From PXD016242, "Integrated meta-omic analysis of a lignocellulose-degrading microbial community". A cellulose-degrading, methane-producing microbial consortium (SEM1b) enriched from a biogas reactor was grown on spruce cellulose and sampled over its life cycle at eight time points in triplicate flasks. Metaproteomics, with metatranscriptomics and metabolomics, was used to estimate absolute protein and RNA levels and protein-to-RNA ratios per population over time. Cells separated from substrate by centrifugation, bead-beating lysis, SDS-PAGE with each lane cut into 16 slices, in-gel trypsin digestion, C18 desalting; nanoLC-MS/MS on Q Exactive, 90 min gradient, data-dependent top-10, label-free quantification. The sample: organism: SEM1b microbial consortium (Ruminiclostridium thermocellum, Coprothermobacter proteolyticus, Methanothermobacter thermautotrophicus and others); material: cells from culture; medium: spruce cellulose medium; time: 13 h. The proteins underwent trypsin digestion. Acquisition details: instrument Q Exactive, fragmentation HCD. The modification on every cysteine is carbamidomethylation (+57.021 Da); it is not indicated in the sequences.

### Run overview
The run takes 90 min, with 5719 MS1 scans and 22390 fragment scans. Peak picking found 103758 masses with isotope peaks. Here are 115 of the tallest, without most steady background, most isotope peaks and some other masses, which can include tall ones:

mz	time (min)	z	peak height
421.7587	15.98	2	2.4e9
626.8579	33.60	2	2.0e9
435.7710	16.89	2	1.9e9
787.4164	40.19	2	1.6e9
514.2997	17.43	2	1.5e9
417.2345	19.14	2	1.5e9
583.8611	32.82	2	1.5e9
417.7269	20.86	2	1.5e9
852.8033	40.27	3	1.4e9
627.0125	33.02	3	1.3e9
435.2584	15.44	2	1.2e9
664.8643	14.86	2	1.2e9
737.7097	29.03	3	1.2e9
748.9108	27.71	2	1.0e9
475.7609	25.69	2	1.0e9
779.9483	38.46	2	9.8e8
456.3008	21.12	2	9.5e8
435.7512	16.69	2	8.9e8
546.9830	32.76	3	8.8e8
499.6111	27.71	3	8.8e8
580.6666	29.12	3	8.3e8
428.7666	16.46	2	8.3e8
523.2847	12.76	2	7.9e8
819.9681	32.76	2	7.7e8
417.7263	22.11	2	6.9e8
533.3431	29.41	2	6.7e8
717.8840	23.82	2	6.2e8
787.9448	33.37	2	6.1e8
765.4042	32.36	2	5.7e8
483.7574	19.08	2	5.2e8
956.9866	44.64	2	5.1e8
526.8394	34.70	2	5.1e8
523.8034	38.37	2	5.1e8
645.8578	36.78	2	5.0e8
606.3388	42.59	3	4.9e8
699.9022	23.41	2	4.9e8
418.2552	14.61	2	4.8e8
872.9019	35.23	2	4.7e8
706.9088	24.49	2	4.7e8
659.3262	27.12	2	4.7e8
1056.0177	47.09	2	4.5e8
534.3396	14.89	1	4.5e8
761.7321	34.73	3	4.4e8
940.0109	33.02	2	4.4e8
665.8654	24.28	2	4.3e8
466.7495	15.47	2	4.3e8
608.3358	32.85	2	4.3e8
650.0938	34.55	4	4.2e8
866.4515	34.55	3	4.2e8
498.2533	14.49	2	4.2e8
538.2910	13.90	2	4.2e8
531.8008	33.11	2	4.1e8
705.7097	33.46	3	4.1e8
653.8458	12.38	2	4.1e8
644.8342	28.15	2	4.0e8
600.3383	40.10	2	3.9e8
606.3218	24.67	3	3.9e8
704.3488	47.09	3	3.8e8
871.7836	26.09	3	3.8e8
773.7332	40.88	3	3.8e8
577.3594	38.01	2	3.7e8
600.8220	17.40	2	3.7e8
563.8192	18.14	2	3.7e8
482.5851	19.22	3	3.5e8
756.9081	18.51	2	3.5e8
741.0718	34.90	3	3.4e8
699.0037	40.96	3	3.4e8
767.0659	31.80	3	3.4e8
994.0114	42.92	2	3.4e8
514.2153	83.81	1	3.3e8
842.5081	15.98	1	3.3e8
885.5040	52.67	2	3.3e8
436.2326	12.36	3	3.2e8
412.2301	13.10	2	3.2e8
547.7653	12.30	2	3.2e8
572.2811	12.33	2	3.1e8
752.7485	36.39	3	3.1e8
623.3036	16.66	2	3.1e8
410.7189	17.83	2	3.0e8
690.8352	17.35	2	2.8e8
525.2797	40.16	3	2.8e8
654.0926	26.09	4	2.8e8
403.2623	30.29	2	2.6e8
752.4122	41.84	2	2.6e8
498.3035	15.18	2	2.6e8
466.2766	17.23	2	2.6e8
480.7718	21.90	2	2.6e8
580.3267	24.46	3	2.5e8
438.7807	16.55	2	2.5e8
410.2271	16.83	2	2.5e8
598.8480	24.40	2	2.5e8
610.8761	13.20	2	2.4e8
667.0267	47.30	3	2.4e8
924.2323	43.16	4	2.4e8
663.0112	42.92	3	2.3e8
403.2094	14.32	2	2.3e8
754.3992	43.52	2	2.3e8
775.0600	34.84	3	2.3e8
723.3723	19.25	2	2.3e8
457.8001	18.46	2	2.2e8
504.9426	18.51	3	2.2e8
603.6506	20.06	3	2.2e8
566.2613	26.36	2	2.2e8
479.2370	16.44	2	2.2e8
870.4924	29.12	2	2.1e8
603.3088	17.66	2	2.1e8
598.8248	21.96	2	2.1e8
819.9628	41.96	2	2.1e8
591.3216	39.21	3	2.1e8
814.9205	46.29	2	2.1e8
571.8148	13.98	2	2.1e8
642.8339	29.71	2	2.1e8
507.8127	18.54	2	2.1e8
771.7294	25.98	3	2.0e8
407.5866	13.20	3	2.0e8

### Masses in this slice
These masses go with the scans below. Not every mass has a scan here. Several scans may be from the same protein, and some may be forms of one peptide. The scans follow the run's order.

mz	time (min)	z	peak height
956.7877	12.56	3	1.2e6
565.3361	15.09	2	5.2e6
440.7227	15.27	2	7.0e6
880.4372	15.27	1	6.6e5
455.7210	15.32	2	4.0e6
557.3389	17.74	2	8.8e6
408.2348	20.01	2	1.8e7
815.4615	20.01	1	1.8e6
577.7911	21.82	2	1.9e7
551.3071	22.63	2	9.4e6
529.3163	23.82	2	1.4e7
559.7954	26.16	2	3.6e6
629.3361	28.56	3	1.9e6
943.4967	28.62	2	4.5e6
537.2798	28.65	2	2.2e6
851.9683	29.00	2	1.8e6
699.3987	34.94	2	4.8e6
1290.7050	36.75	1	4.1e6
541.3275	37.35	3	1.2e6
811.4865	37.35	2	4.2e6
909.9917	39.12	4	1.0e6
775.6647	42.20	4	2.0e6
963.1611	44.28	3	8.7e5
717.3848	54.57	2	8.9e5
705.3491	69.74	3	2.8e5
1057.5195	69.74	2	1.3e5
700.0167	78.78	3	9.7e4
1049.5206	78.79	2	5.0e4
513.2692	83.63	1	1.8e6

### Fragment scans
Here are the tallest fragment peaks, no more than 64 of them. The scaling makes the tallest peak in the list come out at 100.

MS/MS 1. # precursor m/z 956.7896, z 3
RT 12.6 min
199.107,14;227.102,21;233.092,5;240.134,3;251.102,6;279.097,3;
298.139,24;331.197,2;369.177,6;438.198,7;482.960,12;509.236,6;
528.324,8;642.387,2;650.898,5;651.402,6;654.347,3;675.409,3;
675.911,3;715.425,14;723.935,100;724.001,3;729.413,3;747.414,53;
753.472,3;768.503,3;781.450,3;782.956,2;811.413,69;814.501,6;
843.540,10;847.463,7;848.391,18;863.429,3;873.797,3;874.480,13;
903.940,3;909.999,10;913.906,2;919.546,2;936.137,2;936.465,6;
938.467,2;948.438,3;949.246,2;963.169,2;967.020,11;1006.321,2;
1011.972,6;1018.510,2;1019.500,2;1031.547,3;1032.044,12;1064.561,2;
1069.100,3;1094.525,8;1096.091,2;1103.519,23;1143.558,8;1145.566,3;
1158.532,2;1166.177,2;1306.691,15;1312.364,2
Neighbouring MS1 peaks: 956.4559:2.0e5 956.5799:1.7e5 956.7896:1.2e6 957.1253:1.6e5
Rank 1: no reliable match

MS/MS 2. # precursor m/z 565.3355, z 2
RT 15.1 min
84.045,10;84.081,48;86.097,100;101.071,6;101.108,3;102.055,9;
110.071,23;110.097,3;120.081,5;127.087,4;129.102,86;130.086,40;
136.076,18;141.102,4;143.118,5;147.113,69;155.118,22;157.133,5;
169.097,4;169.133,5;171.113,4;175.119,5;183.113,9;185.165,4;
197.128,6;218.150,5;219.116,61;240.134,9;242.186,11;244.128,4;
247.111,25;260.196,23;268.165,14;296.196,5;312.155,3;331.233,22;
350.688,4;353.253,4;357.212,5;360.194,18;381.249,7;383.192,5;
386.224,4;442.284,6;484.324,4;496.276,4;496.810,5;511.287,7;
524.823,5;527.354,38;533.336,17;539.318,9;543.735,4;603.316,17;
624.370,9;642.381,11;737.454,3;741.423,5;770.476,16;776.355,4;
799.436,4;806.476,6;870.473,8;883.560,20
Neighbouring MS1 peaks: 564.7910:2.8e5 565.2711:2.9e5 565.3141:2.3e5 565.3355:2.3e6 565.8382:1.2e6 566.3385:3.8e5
Rank 1: M[Oxidation]VIKDPVALK
Probability correct: 0.99
Next best: none found
Protein: Dihydroorotase (COPRO5265_0356, B5Y7H5, Coprothermobacter proteolyticus)
Peaks accounted for:
immonium L/I 86.097
y1-H2O 129.102
y1 147.113
a2 219.116
immonium K-NH3 84.081
y1-NH3 130.086
y5 527.354
b2 247.111
y2 260.196
y3 331.233
y8 883.560
b3 360.194
precursor-CH4SO²⁺ 533.336
b5 603.316
y7 770.476
internal-PVA 268.165
y2-H2O 242.186
y6 642.381
y6-H2O 624.370
b5-CH4SO 539.318
b2-CH4SO 183.113
b8 870.473
internal-PVAL 381.249
y8²⁺ 442.284
internal-PV 197.128
b8-CH4SO 806.476
internal-DPVA 383.192
internal-IKD 357.212
internal-VA-CO 143.118
internal-PV-CO 169.133
b3-CH4SO 296.196
b6²⁺ 350.688
internal-VA 171.113
internal-KD 244.128
b7 799.436
internal-DPV 312.155
immonium K 101.108

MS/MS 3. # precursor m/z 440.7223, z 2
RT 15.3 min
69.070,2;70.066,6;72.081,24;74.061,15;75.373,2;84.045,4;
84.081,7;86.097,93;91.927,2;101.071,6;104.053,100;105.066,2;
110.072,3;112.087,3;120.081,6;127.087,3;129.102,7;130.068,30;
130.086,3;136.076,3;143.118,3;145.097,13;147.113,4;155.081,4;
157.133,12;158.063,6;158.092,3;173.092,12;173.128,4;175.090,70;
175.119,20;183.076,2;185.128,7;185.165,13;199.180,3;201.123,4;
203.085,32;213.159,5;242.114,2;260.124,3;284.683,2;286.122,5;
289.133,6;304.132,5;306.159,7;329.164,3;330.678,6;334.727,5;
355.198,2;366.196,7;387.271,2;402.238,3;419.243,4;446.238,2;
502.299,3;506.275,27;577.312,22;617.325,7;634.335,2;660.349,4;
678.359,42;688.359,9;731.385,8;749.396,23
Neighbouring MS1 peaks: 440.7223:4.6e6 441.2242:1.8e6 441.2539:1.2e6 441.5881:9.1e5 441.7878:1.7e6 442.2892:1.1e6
Rank 1: MATASLMR
Probability correct: 0.99
Next best: none found
Protein: Dihydroorotase (COPRO5265_0356, B5Y7H5, Coprothermobacter proteolyticus)
Peaks accounted for:
immonium M 104.053
immonium L/I 86.097
a2 175.090
y6 678.359
b2 203.085
y4 506.275
y7 749.396
y5 577.312
y1 175.119
immonium T 74.061
internal-AT-CO 145.097
internal-AT 173.092
y7-H2O 731.385
y7-H2O²⁺ 366.196
y2 306.159
y2-NH3 289.133
y6-H2O²⁺ 330.678
b3-H2O 286.122
b3 304.132
y3 419.243
internal-SL-CO 173.128
internal-AT-H2O 155.081
internal-SL 201.123
y6-H2O 660.349
y1-NH3 158.092
immonium R-NH3 112.087
internal-TAS 260.124
internal-TAS-H2O 242.114

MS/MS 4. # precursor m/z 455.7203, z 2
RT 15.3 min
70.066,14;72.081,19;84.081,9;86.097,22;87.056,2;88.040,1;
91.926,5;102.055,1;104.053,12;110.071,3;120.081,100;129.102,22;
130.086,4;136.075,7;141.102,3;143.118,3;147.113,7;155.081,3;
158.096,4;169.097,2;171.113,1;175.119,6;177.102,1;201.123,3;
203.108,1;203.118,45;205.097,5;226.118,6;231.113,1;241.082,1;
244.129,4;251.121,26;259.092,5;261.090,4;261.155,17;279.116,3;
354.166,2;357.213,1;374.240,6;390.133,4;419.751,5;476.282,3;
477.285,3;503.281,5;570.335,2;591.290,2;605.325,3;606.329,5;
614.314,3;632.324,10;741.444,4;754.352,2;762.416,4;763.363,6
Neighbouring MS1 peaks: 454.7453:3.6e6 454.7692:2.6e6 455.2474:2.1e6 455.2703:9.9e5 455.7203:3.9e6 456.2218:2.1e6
Rank 1: FMEELNK
Probability correct: 0.99
Next best: none found
Protein: Protein-export membrane protein SecD (secD, B5Y8Y2, Coprothermobacter proteolyticus)
Peaks accounted for:
immonium F 120.081
a2 251.121
y1-H2O 129.102
immonium L/I 86.097
y2 261.155
immonium M 104.053
y5 632.324
immonium K-NH3 84.081
y1 147.113
y6 763.363
y3 374.240
internal-EE 259.092
y4 503.281
y1-NH3 130.086
y2-NH3 244.129
internal-ME 261.090
internal-MEE 390.133
b2 279.116
y5-H2O 614.314
immonium N 87.056
immonium E 102.055
internal-EE-H2O 241.082
y3-NH3 357.213

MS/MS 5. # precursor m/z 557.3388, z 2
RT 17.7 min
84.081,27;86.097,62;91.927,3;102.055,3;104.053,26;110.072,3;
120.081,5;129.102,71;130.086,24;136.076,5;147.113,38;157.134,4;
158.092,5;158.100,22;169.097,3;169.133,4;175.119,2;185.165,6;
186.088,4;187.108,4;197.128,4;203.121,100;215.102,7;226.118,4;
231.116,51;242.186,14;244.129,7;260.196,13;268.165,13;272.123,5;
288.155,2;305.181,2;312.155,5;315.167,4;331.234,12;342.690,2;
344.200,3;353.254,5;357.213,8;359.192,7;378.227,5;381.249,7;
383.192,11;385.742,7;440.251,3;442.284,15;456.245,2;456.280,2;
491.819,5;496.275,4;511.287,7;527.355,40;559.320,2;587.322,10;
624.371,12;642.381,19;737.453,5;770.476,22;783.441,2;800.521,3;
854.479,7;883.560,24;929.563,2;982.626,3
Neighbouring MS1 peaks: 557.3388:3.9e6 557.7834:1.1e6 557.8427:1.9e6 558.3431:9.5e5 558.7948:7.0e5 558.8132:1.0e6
Against scan 2, the neutral mass is about 15.99 Da lighter. Shared peaks include scan 2's y1, y2, y3, y5, y6, y7, y8 and y8²⁺. Moved by the same mass, divided by the ion's charge: that scan's b2 to 231.116, b3 to 344.200, b5 to 587.322, b6²⁺ to 342.690, b7 to 783.441.
Rank 1: MVIKDPVALK
Probability correct: 0.99
Next best: none found
Protein: Dihydroorotase (COPRO5265_0356, B5Y7H5, Coprothermobacter proteolyticus)
Peaks accounted for:
a2 203.121
y1-H2O 129.102
immonium L/I 86.097
b2 231.116
y5 527.355
y1 147.113
immonium K-NH3 84.081
immonium M 104.053
y1-NH3 130.086
y8 883.560
y7 770.476
y6 642.381
y8²⁺ 442.284
y2-H2O 242.186
internal-PVA 268.165
y2 260.196
y3 331.234
y6-H2O 624.371
internal-DPVA 383.192
b5 587.322
internal-IKD 357.213
internal-KD 244.129
y7²⁺ 385.742
b8 854.479
internal-PVAL 381.249
internal-DPV 312.155
y9²⁺ 491.819
internal-PV 197.128
internal-PV-CO 169.133
y9 982.626
internal-KDPV 440.251
b3 344.200
b7 783.441
b6²⁺ 342.690
internal-VIKD 456.280

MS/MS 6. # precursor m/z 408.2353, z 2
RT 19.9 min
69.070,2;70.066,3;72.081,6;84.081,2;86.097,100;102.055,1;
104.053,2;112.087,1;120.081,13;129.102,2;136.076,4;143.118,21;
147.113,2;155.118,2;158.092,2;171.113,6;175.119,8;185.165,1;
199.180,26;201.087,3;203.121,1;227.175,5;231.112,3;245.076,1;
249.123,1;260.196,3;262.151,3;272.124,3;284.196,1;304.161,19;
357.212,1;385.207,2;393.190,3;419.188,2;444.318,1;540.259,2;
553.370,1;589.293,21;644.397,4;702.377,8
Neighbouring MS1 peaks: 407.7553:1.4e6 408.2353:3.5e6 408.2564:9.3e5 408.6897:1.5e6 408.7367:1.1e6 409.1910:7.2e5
Rank 1: ILGLDER
Probability correct: 0.99
Next best: none found
Protein: Dihydroorotase (COPRO5265_0356, B5Y7H5, Coprothermobacter proteolyticus)
Peaks accounted for:
immonium L/I 86.097
a2 199.180
y5 589.293
internal-LG-CO 143.118
y2 304.161
y1 175.119
y6 702.377
internal-LG 171.113
b2 227.175
y1-NH3 158.092
y3 419.188
immonium E 102.055
internal-DE 245.076
b3 284.196
immonium R-NH3 112.087

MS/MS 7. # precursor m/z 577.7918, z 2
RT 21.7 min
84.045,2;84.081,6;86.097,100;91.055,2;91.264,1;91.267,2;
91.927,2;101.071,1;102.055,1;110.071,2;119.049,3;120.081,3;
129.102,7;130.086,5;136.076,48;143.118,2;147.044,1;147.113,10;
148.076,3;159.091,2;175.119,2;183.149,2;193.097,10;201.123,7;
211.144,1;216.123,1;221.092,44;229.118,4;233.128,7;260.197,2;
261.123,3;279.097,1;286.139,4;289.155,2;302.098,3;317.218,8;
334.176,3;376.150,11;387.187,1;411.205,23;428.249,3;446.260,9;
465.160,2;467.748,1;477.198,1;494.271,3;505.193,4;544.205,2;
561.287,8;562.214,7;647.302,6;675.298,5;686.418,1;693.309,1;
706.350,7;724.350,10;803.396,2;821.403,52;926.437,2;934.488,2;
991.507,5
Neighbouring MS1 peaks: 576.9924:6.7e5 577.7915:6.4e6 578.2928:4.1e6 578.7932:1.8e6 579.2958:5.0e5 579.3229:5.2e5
Rank 1: YGLPYDEGIK
Probability correct: 0.99
Next best: none found
Protein: Dihydroorotase (COPRO5265_0356, B5Y7H5, Coprothermobacter proteolyticus)
Peaks accounted for:
immonium L/I 86.097
y7 821.403
immonium Y 136.076
b2 221.092
y7²⁺ 411.205
internal-PYD 376.150
y1 147.113
y6 724.350
a2 193.097
y4 446.260
y5 561.287
y3 317.218
internal-PY-CO 233.128
internal-PYDEG 562.214
y1-H2O 129.102
immonium K-NH3 84.081
y1-NH3 130.086
y9 991.507
internal-PYDEGI 675.298
internal-PYDE 505.193
y4-H2O 428.249
internal-DEG 302.098
internal-PY 261.123
b3 334.176
y8 934.488
internal-LP-CO 183.149
y7-H2O 803.396
y2 260.197
immonium E-H2O 84.045
internal-YDEG 465.160
internal-YD 279.097
immonium E 102.055
internal-LP 211.144
y8²⁺ 467.748

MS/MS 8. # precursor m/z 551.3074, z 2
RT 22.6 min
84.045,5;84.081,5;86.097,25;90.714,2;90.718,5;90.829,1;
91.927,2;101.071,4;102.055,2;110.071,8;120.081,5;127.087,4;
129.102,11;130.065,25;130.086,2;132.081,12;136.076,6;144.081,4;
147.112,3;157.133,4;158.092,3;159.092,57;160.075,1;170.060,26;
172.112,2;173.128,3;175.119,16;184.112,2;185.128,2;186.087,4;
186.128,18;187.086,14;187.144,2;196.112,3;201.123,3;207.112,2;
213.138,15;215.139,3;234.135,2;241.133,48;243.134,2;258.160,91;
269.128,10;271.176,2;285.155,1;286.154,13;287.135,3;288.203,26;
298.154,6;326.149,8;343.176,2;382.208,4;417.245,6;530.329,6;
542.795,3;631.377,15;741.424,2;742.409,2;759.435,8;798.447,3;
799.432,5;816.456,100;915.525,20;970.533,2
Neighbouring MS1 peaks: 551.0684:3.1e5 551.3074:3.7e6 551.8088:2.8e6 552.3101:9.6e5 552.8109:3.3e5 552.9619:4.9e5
Rank 1: WVGQTIEIR
Probability correct: 0.99
Next best: none found
Protein: Protein-export membrane protein SecD (secD, B5Y8Y2, Coprothermobacter proteolyticus)
Peaks accounted for:
y7 816.456
a2 258.160
immonium W 159.092
y2 288.203
immonium L/I 86.097
y8 915.525
y1 175.119
y5 631.377
b2 286.154
y6 759.435
y4 530.329
y3 417.245
immonium E-H2O 84.045
y7-NH3 799.432
immonium Q 101.071
internal-GQ 186.087
y1-NH3 158.092
precursor-NH3²⁺ 542.795
internal-GQT 287.135
internal-TI 215.139
y7-H2O 798.447
y6-NH3 742.409
b3 343.176
y2-NH3 271.176
y6-H2O 741.424
internal-TI-CO 187.144
immonium E 102.055
internal-IE 243.134
internal-VGQ 285.155

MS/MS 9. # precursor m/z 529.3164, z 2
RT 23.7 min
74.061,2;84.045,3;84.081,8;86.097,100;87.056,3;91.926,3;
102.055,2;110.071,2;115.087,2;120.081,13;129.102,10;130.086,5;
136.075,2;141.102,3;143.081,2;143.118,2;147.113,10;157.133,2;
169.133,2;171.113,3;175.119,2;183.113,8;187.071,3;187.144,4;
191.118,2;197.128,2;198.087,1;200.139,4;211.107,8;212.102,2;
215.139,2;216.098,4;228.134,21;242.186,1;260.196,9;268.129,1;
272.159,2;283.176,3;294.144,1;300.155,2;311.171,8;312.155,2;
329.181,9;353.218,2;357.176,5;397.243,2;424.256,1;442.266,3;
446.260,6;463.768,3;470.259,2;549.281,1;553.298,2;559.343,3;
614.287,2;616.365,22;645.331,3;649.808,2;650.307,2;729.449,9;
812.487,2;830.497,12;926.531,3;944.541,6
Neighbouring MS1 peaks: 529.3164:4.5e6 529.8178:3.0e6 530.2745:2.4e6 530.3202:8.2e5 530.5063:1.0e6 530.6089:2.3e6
Rank 1: INTLGLGEIK
Probability correct: 0.99
Next best: none found
Protein: Protein-export membrane protein SecD (secD, B5Y8Y2, Coprothermobacter proteolyticus)
Peaks accounted for:
immonium L/I 86.097
y6 616.365
b2 228.134
y8 830.497
y1-H2O 129.102
y1 147.113
y2 260.196
y7 729.449
b3 329.181
immonium K-NH3 84.081
b2-NH3 211.107
b3-H2O 311.171
y9 944.541
y4 446.260
internal-GLGE 357.176
y1-NH3 130.086
internal-NT 216.098
internal-TL-CO 187.144
a2 200.139
y9-H2O²⁺ 463.768
internal-LG 171.113
y9-H2O 926.531
immonium N 87.056
y5 559.343
internal-GE 187.071
immonium E-H2O 84.045
b4 442.266
internal-TL-H2O 197.128
internal-LGE 300.155
b3-NH3 312.155
internal-TLG 272.159
internal-TL 215.139
immonium T 74.061
internal-LG-CO 143.118
immonium E 102.055
y8-H2O 812.487
b4-H2O 424.256
internal-NT-H2O 198.087
y2-H2O 242.186

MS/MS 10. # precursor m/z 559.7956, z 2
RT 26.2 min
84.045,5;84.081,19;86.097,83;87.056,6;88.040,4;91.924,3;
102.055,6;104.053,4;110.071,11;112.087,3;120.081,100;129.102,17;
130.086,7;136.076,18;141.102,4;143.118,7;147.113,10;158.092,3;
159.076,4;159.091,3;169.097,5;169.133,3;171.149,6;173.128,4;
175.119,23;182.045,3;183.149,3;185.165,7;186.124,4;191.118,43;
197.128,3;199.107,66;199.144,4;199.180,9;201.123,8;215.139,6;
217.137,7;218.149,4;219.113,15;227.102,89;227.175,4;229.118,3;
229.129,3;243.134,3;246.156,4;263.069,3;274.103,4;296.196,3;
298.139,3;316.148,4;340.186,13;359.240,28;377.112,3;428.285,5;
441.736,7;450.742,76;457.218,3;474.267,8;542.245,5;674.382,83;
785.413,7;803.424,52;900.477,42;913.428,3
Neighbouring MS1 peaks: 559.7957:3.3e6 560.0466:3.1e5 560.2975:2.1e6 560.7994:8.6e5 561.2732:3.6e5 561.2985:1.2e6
Rank 1: FAPELSDLAR
Probability correct: 0.99
Next best: none found
Protein: Oligoendopeptidase F (COPRO5265_0395, B5Y7L4, Coprothermobacter proteolyticus)
Peaks accounted for:
immonium F 120.081
internal-PE 227.102
immonium L/I 86.097
y6 674.382
y8²⁺ 450.742
internal-PE-CO 199.107
y7 803.424
a2 191.118
y8 900.477
y3 359.240
y1 175.119
b2 219.113
internal-PEL 340.186
internal-LS 201.123
y4 474.267
y8-H2O²⁺ 441.736
y7-H2O 785.413
internal-EL-CO 215.139
immonium E 102.055
immonium E-H2O 84.045
internal-PELSD 542.245
internal-AP 169.097
internal-LS-CO 173.128
internal-AP-CO 141.102
y2 246.156
immonium D 88.040
internal-LSD 316.148
internal-APE 298.139
immonium R-NH3 112.087
y1-NH3 158.092
y2-NH3 229.129
internal-EL 243.134
internal-DL 229.118

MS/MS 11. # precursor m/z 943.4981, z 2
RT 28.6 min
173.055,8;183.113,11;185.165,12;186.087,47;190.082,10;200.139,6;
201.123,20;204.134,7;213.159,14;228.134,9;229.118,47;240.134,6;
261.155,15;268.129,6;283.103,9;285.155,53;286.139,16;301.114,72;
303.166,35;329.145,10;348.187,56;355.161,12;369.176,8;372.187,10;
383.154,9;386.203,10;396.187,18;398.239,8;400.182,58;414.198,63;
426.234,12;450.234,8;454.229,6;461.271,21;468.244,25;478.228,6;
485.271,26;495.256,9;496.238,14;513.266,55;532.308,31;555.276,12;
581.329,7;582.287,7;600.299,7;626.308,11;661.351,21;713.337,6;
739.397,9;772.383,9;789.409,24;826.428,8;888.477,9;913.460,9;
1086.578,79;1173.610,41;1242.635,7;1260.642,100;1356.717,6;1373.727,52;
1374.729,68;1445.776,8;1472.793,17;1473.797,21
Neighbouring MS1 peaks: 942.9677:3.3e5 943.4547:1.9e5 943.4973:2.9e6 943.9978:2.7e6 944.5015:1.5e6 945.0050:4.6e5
Rank 1: LDGQVISSPTVQEAISGGK
Probability correct: 0.99
Next best: none found
Protein: Protein-export membrane protein SecD (secD, B5Y8Y2, Coprothermobacter proteolyticus)
Peaks accounted for:
y13 1260.642
y11 1086.578
internal-DGQ 301.114
y14 13C 1374.729
b4 414.198
internal-DGQV 400.182
y4 348.187
b5 513.266
internal-GQV 285.155
y14 1373.727
b2 229.118
internal-GQ 186.087
y12 1173.610
y6 532.308
a5 485.271
y8 789.409
y7 661.351
y5 461.271
y15 13C 1473.797
a2 201.123
b4-H2O 396.187
y15 1472.793
b3 286.139
y3 261.155
internal-VI 213.159
b5-NH3 496.238
internal-VI-CO 185.165
internal-PTVQE 555.276
internal-PTVQ 426.234
internal-QEA 329.145
a4 386.203
y8-NH3 772.383
b5-H2O 495.256
y9 888.477
internal-QV 228.134
internal-GQVI 398.239
internal-DG 173.055
y2 204.134
y13-H2O 1242.635
internal-QV-CO 200.139
b3-H2O 268.129

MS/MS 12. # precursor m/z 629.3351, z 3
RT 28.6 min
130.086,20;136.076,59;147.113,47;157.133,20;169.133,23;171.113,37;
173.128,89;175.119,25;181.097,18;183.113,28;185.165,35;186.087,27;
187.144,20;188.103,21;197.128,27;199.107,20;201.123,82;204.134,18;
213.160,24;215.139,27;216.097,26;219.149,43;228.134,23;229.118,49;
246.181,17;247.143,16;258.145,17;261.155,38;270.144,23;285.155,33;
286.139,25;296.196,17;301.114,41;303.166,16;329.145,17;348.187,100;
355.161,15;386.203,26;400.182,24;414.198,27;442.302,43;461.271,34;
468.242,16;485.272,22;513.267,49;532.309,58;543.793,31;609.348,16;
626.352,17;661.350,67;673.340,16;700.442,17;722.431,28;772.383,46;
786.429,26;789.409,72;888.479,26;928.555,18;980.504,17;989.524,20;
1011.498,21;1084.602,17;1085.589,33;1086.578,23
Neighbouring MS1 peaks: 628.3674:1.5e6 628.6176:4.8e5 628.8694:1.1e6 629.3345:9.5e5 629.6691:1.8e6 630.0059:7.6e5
The same neutral mass as scan 11, at another charge and at about the same time. The peaks in common include that scan's y3, y4, y5, y6, y7, y8, y9 and y11.
Rank 1: LDGQVISSPTVQEAISGGK
Probability correct: 0.99
Next best: none found
Protein: Protein-export membrane protein SecD (secD, B5Y8Y2, Coprothermobacter proteolyticus)
Peaks accounted for:
y4 348.187
a2 201.123
y8 789.409
y7 661.350
y6 532.309
b5 513.267
b2 229.118
y1 147.113
y8-NH3 772.383
internal-DGQ 301.114
y3 261.155
internal-PT-CO 171.113
internal-VI-CO 185.165
y5 461.271
internal-GQV 285.155
y11²⁺ 543.793
b4 414.198
internal-GQ 186.087
y9 888.479
y8-H2O²⁺ 386.203
b3 286.139
internal-DGQV 400.182
internal-VI 213.160
internal-QV 228.134
y11 1086.578
a5 485.272
y1-NH3 130.086
y10 989.524
internal-PT 199.107
internal-PT-H2O 181.097
y2 204.134
internal-QEA 329.145
b6 626.352
b10-H2O 980.504
a3 258.145

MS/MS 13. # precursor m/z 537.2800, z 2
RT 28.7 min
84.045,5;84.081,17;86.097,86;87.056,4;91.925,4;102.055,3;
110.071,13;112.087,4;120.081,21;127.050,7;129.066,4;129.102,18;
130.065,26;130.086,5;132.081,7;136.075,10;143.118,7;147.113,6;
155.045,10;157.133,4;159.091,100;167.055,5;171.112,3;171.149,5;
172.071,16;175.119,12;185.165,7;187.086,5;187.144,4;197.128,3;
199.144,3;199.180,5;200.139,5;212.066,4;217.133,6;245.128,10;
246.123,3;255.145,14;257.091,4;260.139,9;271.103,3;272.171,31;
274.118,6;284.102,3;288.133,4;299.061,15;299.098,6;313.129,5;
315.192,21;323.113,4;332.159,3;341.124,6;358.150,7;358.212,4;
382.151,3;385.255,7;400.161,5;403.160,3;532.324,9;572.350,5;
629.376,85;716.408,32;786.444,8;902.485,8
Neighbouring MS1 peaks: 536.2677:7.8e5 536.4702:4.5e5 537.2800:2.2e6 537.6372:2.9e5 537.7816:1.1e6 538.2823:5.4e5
Rank 1: GNWSPFIPR
Probability correct: 0.99
Next best: none found
Protein: Methyltransferase (Cthe_1511, A3DFL0, Acetivibrio thermocellus)
Peaks accounted for:
immonium W 159.091
immonium L/I 86.097
y5 629.376
y6 716.408
y2 272.171
y5²⁺ 315.192
immonium F 120.081
b2 172.071
y2-NH3 255.145
y1 175.119
internal-PF 245.128
b2-NH3 155.045
y4 532.324
y7 902.485
b3 358.150
y3 385.255
internal-WS 274.118
b3-NH3 341.124
internal-PF-CO 217.133
immonium N 87.056
immonium R-NH3 112.087
internal-PFI 358.212
internal-SPF 332.159
internal-WS-CO 246.123

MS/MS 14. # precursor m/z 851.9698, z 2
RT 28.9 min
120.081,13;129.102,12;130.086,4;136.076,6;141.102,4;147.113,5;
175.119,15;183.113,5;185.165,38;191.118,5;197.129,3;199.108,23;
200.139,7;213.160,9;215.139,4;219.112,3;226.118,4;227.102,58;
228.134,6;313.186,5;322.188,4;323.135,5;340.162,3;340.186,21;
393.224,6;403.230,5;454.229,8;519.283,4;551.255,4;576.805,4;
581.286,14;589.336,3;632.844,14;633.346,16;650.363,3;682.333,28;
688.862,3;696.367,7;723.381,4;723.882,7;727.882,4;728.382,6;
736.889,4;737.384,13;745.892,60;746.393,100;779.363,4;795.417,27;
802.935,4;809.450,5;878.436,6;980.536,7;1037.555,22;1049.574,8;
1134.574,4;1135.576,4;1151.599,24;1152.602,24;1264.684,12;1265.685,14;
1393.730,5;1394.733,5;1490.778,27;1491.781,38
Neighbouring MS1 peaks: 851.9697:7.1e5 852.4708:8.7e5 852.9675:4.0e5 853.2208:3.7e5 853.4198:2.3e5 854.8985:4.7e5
Rank 1: not identified

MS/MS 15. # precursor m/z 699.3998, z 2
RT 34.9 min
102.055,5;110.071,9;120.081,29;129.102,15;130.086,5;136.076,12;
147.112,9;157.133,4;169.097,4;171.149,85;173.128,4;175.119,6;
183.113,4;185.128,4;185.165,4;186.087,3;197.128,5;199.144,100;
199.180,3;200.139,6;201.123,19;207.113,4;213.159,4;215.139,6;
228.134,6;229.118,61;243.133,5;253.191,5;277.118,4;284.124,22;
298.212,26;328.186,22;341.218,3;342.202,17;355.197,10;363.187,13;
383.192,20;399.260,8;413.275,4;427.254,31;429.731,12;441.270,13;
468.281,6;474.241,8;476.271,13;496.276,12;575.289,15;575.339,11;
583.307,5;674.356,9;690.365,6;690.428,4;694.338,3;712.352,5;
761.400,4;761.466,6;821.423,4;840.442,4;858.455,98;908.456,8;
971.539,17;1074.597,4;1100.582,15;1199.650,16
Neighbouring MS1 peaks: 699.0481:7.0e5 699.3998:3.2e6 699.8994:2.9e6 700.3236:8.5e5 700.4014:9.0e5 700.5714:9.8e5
Rank 1: VVVEIPADVLSEK
Probability correct: 0.99
Next best: none found
Protein: Protein-export membrane protein SecD (secD, B5Y8Y2, Coprothermobacter proteolyticus)
Peaks accounted for:
b2 199.144
y8 858.455
a2 171.149
internal-VE 229.118
b4 427.254
b3 298.212
internal-VVE 328.186
internal-PAD 284.124
internal-PADV 383.192
internal-LS 201.123
internal-VEI 342.202
y9 971.539
y11 1199.650
y1-H2O 129.102
y10 1100.582
y4 476.271
y3 363.187
internal-VVEI 441.270
internal-PADVL 496.276
y8²⁺ 429.731
y5 575.339
y1 147.112
a4 399.260
y6 690.365
internal-EI-CO 215.139
y1-NH3 130.086
immonium E 102.055
internal-EI 243.133
internal-PADVLS 583.307
internal-VL 213.159
internal-VL-CO 185.165
internal-LS-H2O 183.113
internal-PA 169.097
y7 761.400
y8-H2O 840.442
internal-LS-CO 173.128

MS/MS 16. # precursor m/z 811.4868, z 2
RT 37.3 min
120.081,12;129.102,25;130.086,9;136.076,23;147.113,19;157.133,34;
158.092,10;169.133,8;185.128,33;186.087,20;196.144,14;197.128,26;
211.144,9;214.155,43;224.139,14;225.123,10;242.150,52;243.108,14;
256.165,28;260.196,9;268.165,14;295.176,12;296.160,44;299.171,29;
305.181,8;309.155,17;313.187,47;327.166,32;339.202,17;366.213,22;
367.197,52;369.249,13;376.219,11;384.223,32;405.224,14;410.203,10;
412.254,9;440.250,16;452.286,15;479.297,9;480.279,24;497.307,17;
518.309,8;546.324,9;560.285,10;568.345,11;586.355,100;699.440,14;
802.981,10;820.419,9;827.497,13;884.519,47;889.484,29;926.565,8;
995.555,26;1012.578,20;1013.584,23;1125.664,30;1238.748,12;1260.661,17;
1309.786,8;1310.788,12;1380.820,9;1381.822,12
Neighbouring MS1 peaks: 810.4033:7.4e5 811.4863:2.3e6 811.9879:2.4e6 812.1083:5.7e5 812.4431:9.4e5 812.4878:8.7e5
Rank 1: QLAALLQGGALPTQIK
Probability correct: 0.99
Next best: none found
Protein: Protein-export membrane protein SecD (secD, B5Y8Y2, Coprothermobacter proteolyticus)
Peaks accounted for:
y5 586.355
b2 242.150
b4-NH3 367.197
y9 884.519
b3 313.187
b3-NH3 296.160
a2 214.155
internal-LA-CO 157.133
internal-LA 185.128
internal-PTQ 327.166
b4 384.223
y11 1125.664
internal-LQG 299.171
internal-LAA 256.165
y10-NH3 995.555
y1-H2O 129.102
b5-NH3 480.279
y10 13C 1013.584
b4-H2O 366.213
y10 1012.578
internal-QG 186.087
y1 147.113
b5 497.307
internal-GALP 339.202
internal-PTQ-H2O 309.155
internal-LPTQ 440.250
y6 699.440
b2-H2O 224.139
internal-QGG 243.108
internal-LAAL 369.249
y8 827.497
y12 1238.748
b3-H2O 295.176
y14 13C 1381.822
y13 13C 1310.788
y5-H2O 568.345
internal-QG-CO 158.092
b2-NH3 225.123
y2 260.196
internal-LLQG 412.254
internal-LP 211.144
y1-NH3 130.086
y14 1380.820
b5-H2O 479.297
y13 1309.786

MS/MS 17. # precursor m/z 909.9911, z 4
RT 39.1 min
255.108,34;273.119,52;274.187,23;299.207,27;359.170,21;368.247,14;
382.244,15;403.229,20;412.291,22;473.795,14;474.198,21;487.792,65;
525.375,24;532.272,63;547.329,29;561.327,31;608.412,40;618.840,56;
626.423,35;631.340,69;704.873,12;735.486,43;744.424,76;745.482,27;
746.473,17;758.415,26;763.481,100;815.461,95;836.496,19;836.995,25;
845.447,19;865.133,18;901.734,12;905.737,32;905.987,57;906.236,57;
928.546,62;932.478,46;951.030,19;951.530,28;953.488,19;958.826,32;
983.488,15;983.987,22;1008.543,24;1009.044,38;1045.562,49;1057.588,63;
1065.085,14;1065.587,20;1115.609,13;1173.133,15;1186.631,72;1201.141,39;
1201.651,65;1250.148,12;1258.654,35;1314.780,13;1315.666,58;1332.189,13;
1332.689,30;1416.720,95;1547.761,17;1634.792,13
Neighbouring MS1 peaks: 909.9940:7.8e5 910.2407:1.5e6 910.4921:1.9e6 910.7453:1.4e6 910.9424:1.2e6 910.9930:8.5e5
Rank 1: not identified

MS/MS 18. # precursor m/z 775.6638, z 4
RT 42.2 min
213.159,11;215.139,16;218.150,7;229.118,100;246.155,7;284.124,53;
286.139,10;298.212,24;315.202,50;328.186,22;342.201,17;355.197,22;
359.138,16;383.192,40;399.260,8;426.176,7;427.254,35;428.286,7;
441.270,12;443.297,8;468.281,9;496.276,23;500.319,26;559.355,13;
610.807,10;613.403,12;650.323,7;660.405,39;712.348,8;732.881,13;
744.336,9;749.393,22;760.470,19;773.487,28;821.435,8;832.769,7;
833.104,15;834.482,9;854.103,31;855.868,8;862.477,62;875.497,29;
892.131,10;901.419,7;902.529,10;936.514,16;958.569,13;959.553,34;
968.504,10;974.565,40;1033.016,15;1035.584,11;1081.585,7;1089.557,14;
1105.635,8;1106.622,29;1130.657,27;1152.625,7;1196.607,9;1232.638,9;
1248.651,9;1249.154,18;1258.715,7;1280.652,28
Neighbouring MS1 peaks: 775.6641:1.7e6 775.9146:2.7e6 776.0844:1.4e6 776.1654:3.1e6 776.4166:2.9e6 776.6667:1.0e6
Compared with scan 15, the neutral mass is about 1701.84 Da heavier. Shared peaks include scan 15's b3 and b4. Moved by the same mass, divided by the ion's charge: that scan's y8²⁺ to 1280.652 (y24²⁺ here).
Rank 1: VVVEIPADVLSEKEM[Oxidation]DAQGVVDFLGKPAK
Probability correct: 0.99
Next best: none found
Protein: Protein-export membrane protein SecD (secD, B5Y8Y2, Coprothermobacter proteolyticus)
Peaks accounted for:
internal-PAD 284.124
y3 315.202
internal-PADV 383.192
y9 974.565
b4 427.254
y24³⁺ 854.103
y8 875.497
y24²⁺ 1280.652
y11 1130.657
y5 500.319
b3 298.212
internal-PADVL 496.276
internal-VVE 328.186
y7 760.470
y24-CH4SO²⁺ 13C 1249.154
internal-VEI 342.201
y19²⁺ 1033.016
y20²⁺ 1089.557
y6 613.403
internal-VVEI 441.270
internal-ADV 286.139
y24-CH4SO²⁺ 1248.651
y22²⁺ 1196.607
y4 443.297
a4 399.260
y12 1258.715
y2 218.150

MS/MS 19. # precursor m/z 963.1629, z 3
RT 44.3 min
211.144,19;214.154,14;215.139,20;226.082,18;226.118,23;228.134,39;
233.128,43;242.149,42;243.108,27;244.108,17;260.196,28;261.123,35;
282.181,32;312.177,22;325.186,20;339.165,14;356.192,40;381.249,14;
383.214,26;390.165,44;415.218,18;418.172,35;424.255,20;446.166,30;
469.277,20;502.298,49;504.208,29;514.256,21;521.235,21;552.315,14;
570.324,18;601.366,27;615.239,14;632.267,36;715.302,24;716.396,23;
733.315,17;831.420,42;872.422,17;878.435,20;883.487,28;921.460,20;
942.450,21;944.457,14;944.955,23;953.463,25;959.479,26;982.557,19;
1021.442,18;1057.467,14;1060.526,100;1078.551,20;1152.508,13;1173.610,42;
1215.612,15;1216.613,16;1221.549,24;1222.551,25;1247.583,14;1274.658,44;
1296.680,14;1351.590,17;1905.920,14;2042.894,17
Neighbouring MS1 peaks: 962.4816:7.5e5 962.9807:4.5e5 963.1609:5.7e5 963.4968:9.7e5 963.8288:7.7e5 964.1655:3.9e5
Rank 1: no reliable match

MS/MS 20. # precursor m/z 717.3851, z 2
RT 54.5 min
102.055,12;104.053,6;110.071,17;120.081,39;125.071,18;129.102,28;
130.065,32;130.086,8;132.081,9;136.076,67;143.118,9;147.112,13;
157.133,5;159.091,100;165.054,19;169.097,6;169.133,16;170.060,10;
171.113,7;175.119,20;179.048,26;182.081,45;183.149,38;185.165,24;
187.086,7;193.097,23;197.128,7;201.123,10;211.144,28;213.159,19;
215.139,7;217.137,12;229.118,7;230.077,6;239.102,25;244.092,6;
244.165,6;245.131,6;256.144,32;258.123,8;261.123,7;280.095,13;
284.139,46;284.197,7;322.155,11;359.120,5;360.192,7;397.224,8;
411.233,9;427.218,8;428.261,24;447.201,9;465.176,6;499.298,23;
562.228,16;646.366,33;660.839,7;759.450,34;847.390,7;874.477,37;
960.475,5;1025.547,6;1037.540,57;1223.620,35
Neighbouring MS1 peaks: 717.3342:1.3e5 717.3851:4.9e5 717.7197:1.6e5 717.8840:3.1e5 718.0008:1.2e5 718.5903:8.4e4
Rank 1: LPWYDLFAPVGR
Probability correct: 0.99
Next best: none found
Protein: Oligoendopeptidase F (COPRO5265_0395, B5Y7L4, Coprothermobacter proteolyticus)
Peaks accounted for:
immonium W 159.091
immonium Y 136.076
y9 1037.540
internal-PW 284.139
immonium F 120.081
a2 183.149
y8 874.477
y10 1223.620
y7 759.450
y6 646.366
internal-PW-CO 256.144
b2 211.144
y4 428.261
y5 499.298
y1 175.119
internal-PV-CO 169.133
internal-PWYD 562.228
internal-DL-CO 201.123
y4-NH3 411.233
internal-PWY 447.201
b3 397.224
internal-PV 197.128
y11²⁺ 660.839
internal-DL 229.118
internal-WYD 465.176
internal-AP 169.097

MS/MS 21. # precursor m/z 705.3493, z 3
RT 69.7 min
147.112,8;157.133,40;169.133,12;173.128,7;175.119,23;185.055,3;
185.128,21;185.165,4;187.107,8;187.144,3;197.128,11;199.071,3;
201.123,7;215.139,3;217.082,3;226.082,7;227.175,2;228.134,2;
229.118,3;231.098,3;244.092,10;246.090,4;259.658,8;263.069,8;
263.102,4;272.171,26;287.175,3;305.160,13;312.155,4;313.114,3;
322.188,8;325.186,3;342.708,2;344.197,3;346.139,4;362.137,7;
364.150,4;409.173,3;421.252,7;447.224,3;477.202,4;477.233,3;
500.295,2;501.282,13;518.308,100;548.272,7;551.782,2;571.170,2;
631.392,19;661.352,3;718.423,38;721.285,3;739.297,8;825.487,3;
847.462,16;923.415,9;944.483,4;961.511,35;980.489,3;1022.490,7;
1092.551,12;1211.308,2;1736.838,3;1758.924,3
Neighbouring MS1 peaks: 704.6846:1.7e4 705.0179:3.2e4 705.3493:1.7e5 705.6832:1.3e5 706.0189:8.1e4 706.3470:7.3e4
Rank 1: AIFDTLM[Oxidation]DVMNESLPVFR
Probability correct: 0.99
Next best: none found
Protein: Oligoendopeptidase F (COPRO5265_0395, B5Y7L4, Coprothermobacter proteolyticus)
Peaks accounted for:
y4 518.308
a2 157.133
y6 718.423
y8 961.511
y1 175.119
b2 185.128
y5 631.392
y7 847.462
y4-NH3 501.282
y2-NH3 305.160
y9 1092.551
internal-PV-CO 169.133
internal-PV 197.128
internal-NE 244.092
b8 923.415
y2 322.188
y4²⁺ 259.658
internal-M[Oxidation]D 263.069
b5 548.272
internal-M[Oxidation]DV 362.137
b9 1022.490
internal-SL-CO 173.128
internal-SL 201.123
y3 421.252
internal-NE-H2O 226.082
internal-MN 246.090
internal-FDT 364.150
internal-DTLM[Oxidation] 477.202
internal-FD 263.102
internal-FDT-H2O 346.139
y8-NH3 944.483
internal-DT-H2O 199.071
internal-TL 215.139
b4 447.224
b6 661.352
internal-TL-CO 187.144
internal-PVF 344.197
internal-DT 217.082
internal-IFDT 477.233
y4-H2O 500.295

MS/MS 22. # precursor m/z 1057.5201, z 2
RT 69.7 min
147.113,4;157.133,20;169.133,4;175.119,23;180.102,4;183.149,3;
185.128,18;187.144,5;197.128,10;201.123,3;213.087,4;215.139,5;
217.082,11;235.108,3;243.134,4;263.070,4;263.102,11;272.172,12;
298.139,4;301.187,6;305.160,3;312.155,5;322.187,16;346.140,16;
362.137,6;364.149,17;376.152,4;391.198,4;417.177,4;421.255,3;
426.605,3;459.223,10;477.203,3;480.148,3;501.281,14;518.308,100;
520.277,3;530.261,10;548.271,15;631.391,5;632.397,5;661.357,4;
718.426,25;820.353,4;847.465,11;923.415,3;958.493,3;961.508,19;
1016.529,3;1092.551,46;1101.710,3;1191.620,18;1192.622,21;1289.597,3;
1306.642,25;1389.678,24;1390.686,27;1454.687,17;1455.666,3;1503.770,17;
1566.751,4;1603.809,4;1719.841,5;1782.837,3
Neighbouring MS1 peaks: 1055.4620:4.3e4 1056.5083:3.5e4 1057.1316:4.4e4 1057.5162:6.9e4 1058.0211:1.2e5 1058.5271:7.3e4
Same neutral mass as scan 21, in a different charge state and at about the same time. The peaks in common include scan 21's y2, y3, y4, y5, y6, y7, y8 and y9.
Rank 1: AIFDTLM[Oxidation]DVMNESLPVFR
Probability correct: 0.99
Next best: none found
Protein: Oligoendopeptidase F (COPRO5265_0395, B5Y7L4, Coprothermobacter proteolyticus)
Peaks accounted for:
y4 518.308
y9 1092.551
y12-CH4SO 13C 1390.686
y6 718.426
y11 1306.642
y12-CH4SO 1389.678
y1 175.119
y10 13C 1192.622
a2 157.133
y8 961.508
b2 185.128
y10 1191.620
internal-FDT 364.149
internal-DVM 346.140
y2 322.187
b5 548.271
y4-NH3 501.281
internal-FD 263.102
internal-DT 217.082
y7 847.465
internal-PV 197.128
b5-H2O 530.261
internal-M[Oxidation]DV 362.137
y5 631.391
internal-TL 215.139
internal-TL-CO 187.144
b6 661.357
internal-PV-CO 169.133
internal-LM[Oxidation]D 376.152
y13 1566.751
internal-M[Oxidation]D 263.070
y14-CH4SO 1603.809
internal-SL 201.123
y15 1782.837
y2-NH3 305.160
internal-DTLM[Oxidation] 477.203
y3 421.255
b8 923.415
a5 520.277
internal-FD-CO 235.108
b9-CH4SO 958.493

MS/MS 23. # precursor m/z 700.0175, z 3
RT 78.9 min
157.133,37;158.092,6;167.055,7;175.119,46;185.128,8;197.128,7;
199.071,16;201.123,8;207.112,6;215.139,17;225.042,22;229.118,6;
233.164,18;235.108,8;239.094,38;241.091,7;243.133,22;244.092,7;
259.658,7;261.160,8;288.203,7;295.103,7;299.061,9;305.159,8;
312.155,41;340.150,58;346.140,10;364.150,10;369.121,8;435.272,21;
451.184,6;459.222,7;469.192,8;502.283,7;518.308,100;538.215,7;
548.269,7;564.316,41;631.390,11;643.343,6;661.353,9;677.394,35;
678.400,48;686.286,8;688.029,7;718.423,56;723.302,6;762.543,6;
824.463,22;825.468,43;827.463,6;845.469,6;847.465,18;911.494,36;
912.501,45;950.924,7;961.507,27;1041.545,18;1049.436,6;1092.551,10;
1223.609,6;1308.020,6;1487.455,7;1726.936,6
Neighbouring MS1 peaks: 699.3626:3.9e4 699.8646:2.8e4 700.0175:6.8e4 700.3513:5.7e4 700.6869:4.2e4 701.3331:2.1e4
Compared with scan 22, the neutral mass is about 15.99 Da lighter. Shared peaks include that scan's b6, y1, y4, y5, y6, y7, y8 and y9.
Rank 1: AIFDTLMDVMNESLPVFR
Probability correct: 0.99
Next best: none found
Protein: Oligoendopeptidase F (COPRO5265_0395, B5Y7L4, Coprothermobacter proteolyticus)
Peaks accounted for:
y4 518.308
y6 718.423
y1 175.119
a2 157.133
y8 961.507
y7 847.465
y5 631.390
y9 1092.551
internal-FDT 364.150
internal-MDV 346.140
b6 661.353
b2 185.128
y2-NH3 305.159
b5 548.269
y4²⁺ 259.658
y1-NH3 158.092
b6-H2O 643.343

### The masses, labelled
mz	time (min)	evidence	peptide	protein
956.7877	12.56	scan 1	unknown	-
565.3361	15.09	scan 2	M[Oxidation]VIKDPVALK	Dihydroorotase (B5Y7H5)
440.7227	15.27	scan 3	MATASLMR	Dihydroorotase (B5Y7H5)
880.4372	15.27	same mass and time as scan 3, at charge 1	MATASLMR	Dihydroorotase (B5Y7H5)
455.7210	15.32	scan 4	FMEELNK	secD
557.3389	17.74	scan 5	MVIKDPVALK	Dihydroorotase (B5Y7H5)
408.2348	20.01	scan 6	ILGLDER	Dihydroorotase (B5Y7H5)
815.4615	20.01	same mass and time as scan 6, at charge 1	ILGLDER	Dihydroorotase (B5Y7H5)
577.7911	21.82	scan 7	YGLPYDEGIK	Dihydroorotase (B5Y7H5)
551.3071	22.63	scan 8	WVGQTIEIR	secD
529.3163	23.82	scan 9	INTLGLGEIK	secD
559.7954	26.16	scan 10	FAPELSDLAR	Oligoendopeptidase F (B5Y7L4)
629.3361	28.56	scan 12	LDGQVISSPTVQEAISGGK	secD
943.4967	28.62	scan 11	LDGQVISSPTVQEAISGGK	secD
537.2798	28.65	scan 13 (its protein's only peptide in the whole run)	GNWSPFIPR	Methyltransferase (A3DFL0) (rests on one peptide)
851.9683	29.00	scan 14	unknown	-
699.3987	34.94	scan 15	VVVEIPADVLSEK	secD
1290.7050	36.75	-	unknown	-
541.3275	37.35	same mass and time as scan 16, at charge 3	QLAALLQGGALPTQIK	secD
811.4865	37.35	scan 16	QLAALLQGGALPTQIK	secD
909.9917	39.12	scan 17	unknown	-
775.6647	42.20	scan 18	VVVEIPADVLSEKEM[Oxidation]DAQGVVDFLGKPAK	secD
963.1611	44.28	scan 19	unknown	-
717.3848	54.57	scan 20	LPWYDLFAPVGR	Oligoendopeptidase F (B5Y7L4)
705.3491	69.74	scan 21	AIFDTLM[Oxidation]DVMNESLPVFR	Oligoendopeptidase F (B5Y7L4)
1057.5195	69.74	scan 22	AIFDTLM[Oxidation]DVMNESLPVFR	Oligoendopeptidase F (B5Y7L4)
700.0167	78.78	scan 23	AIFDTLMDVMNESLPVFR	Oligoendopeptidase F (B5Y7L4)
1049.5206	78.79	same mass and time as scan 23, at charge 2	AIFDTLMDVMNESLPVFR	Oligoendopeptidase F (B5Y7L4)
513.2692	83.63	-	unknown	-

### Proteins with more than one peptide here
- Scans 2, 3, 5, 6 and 7: 4 peptides of Dihydroorotase (COPRO5265_0356, B5Y7H5, Coprothermobacter proteolyticus). These scans cover residues 140-149, 171-178, 323-332 and 341-347 of its 388 residues.
- Scans 4, 8, 9, 11, 12, 15, 16 and 18: 7 peptides of Protein-export membrane protein SecD (secD, B5Y8Y2, Coprothermobacter proteolyticus). These scans cover residues 88-97, 108-136, 187-214, 228-243 and 337-343 of its 425 residues.
- Scans 10, 20, 21, 22 and 23: 3 peptides of Oligoendopeptidase F (COPRO5265_0395, B5Y7L4, Coprothermobacter proteolyticus). These scans cover residues 257-274, 290-301 and 322-331 of its 590 residues.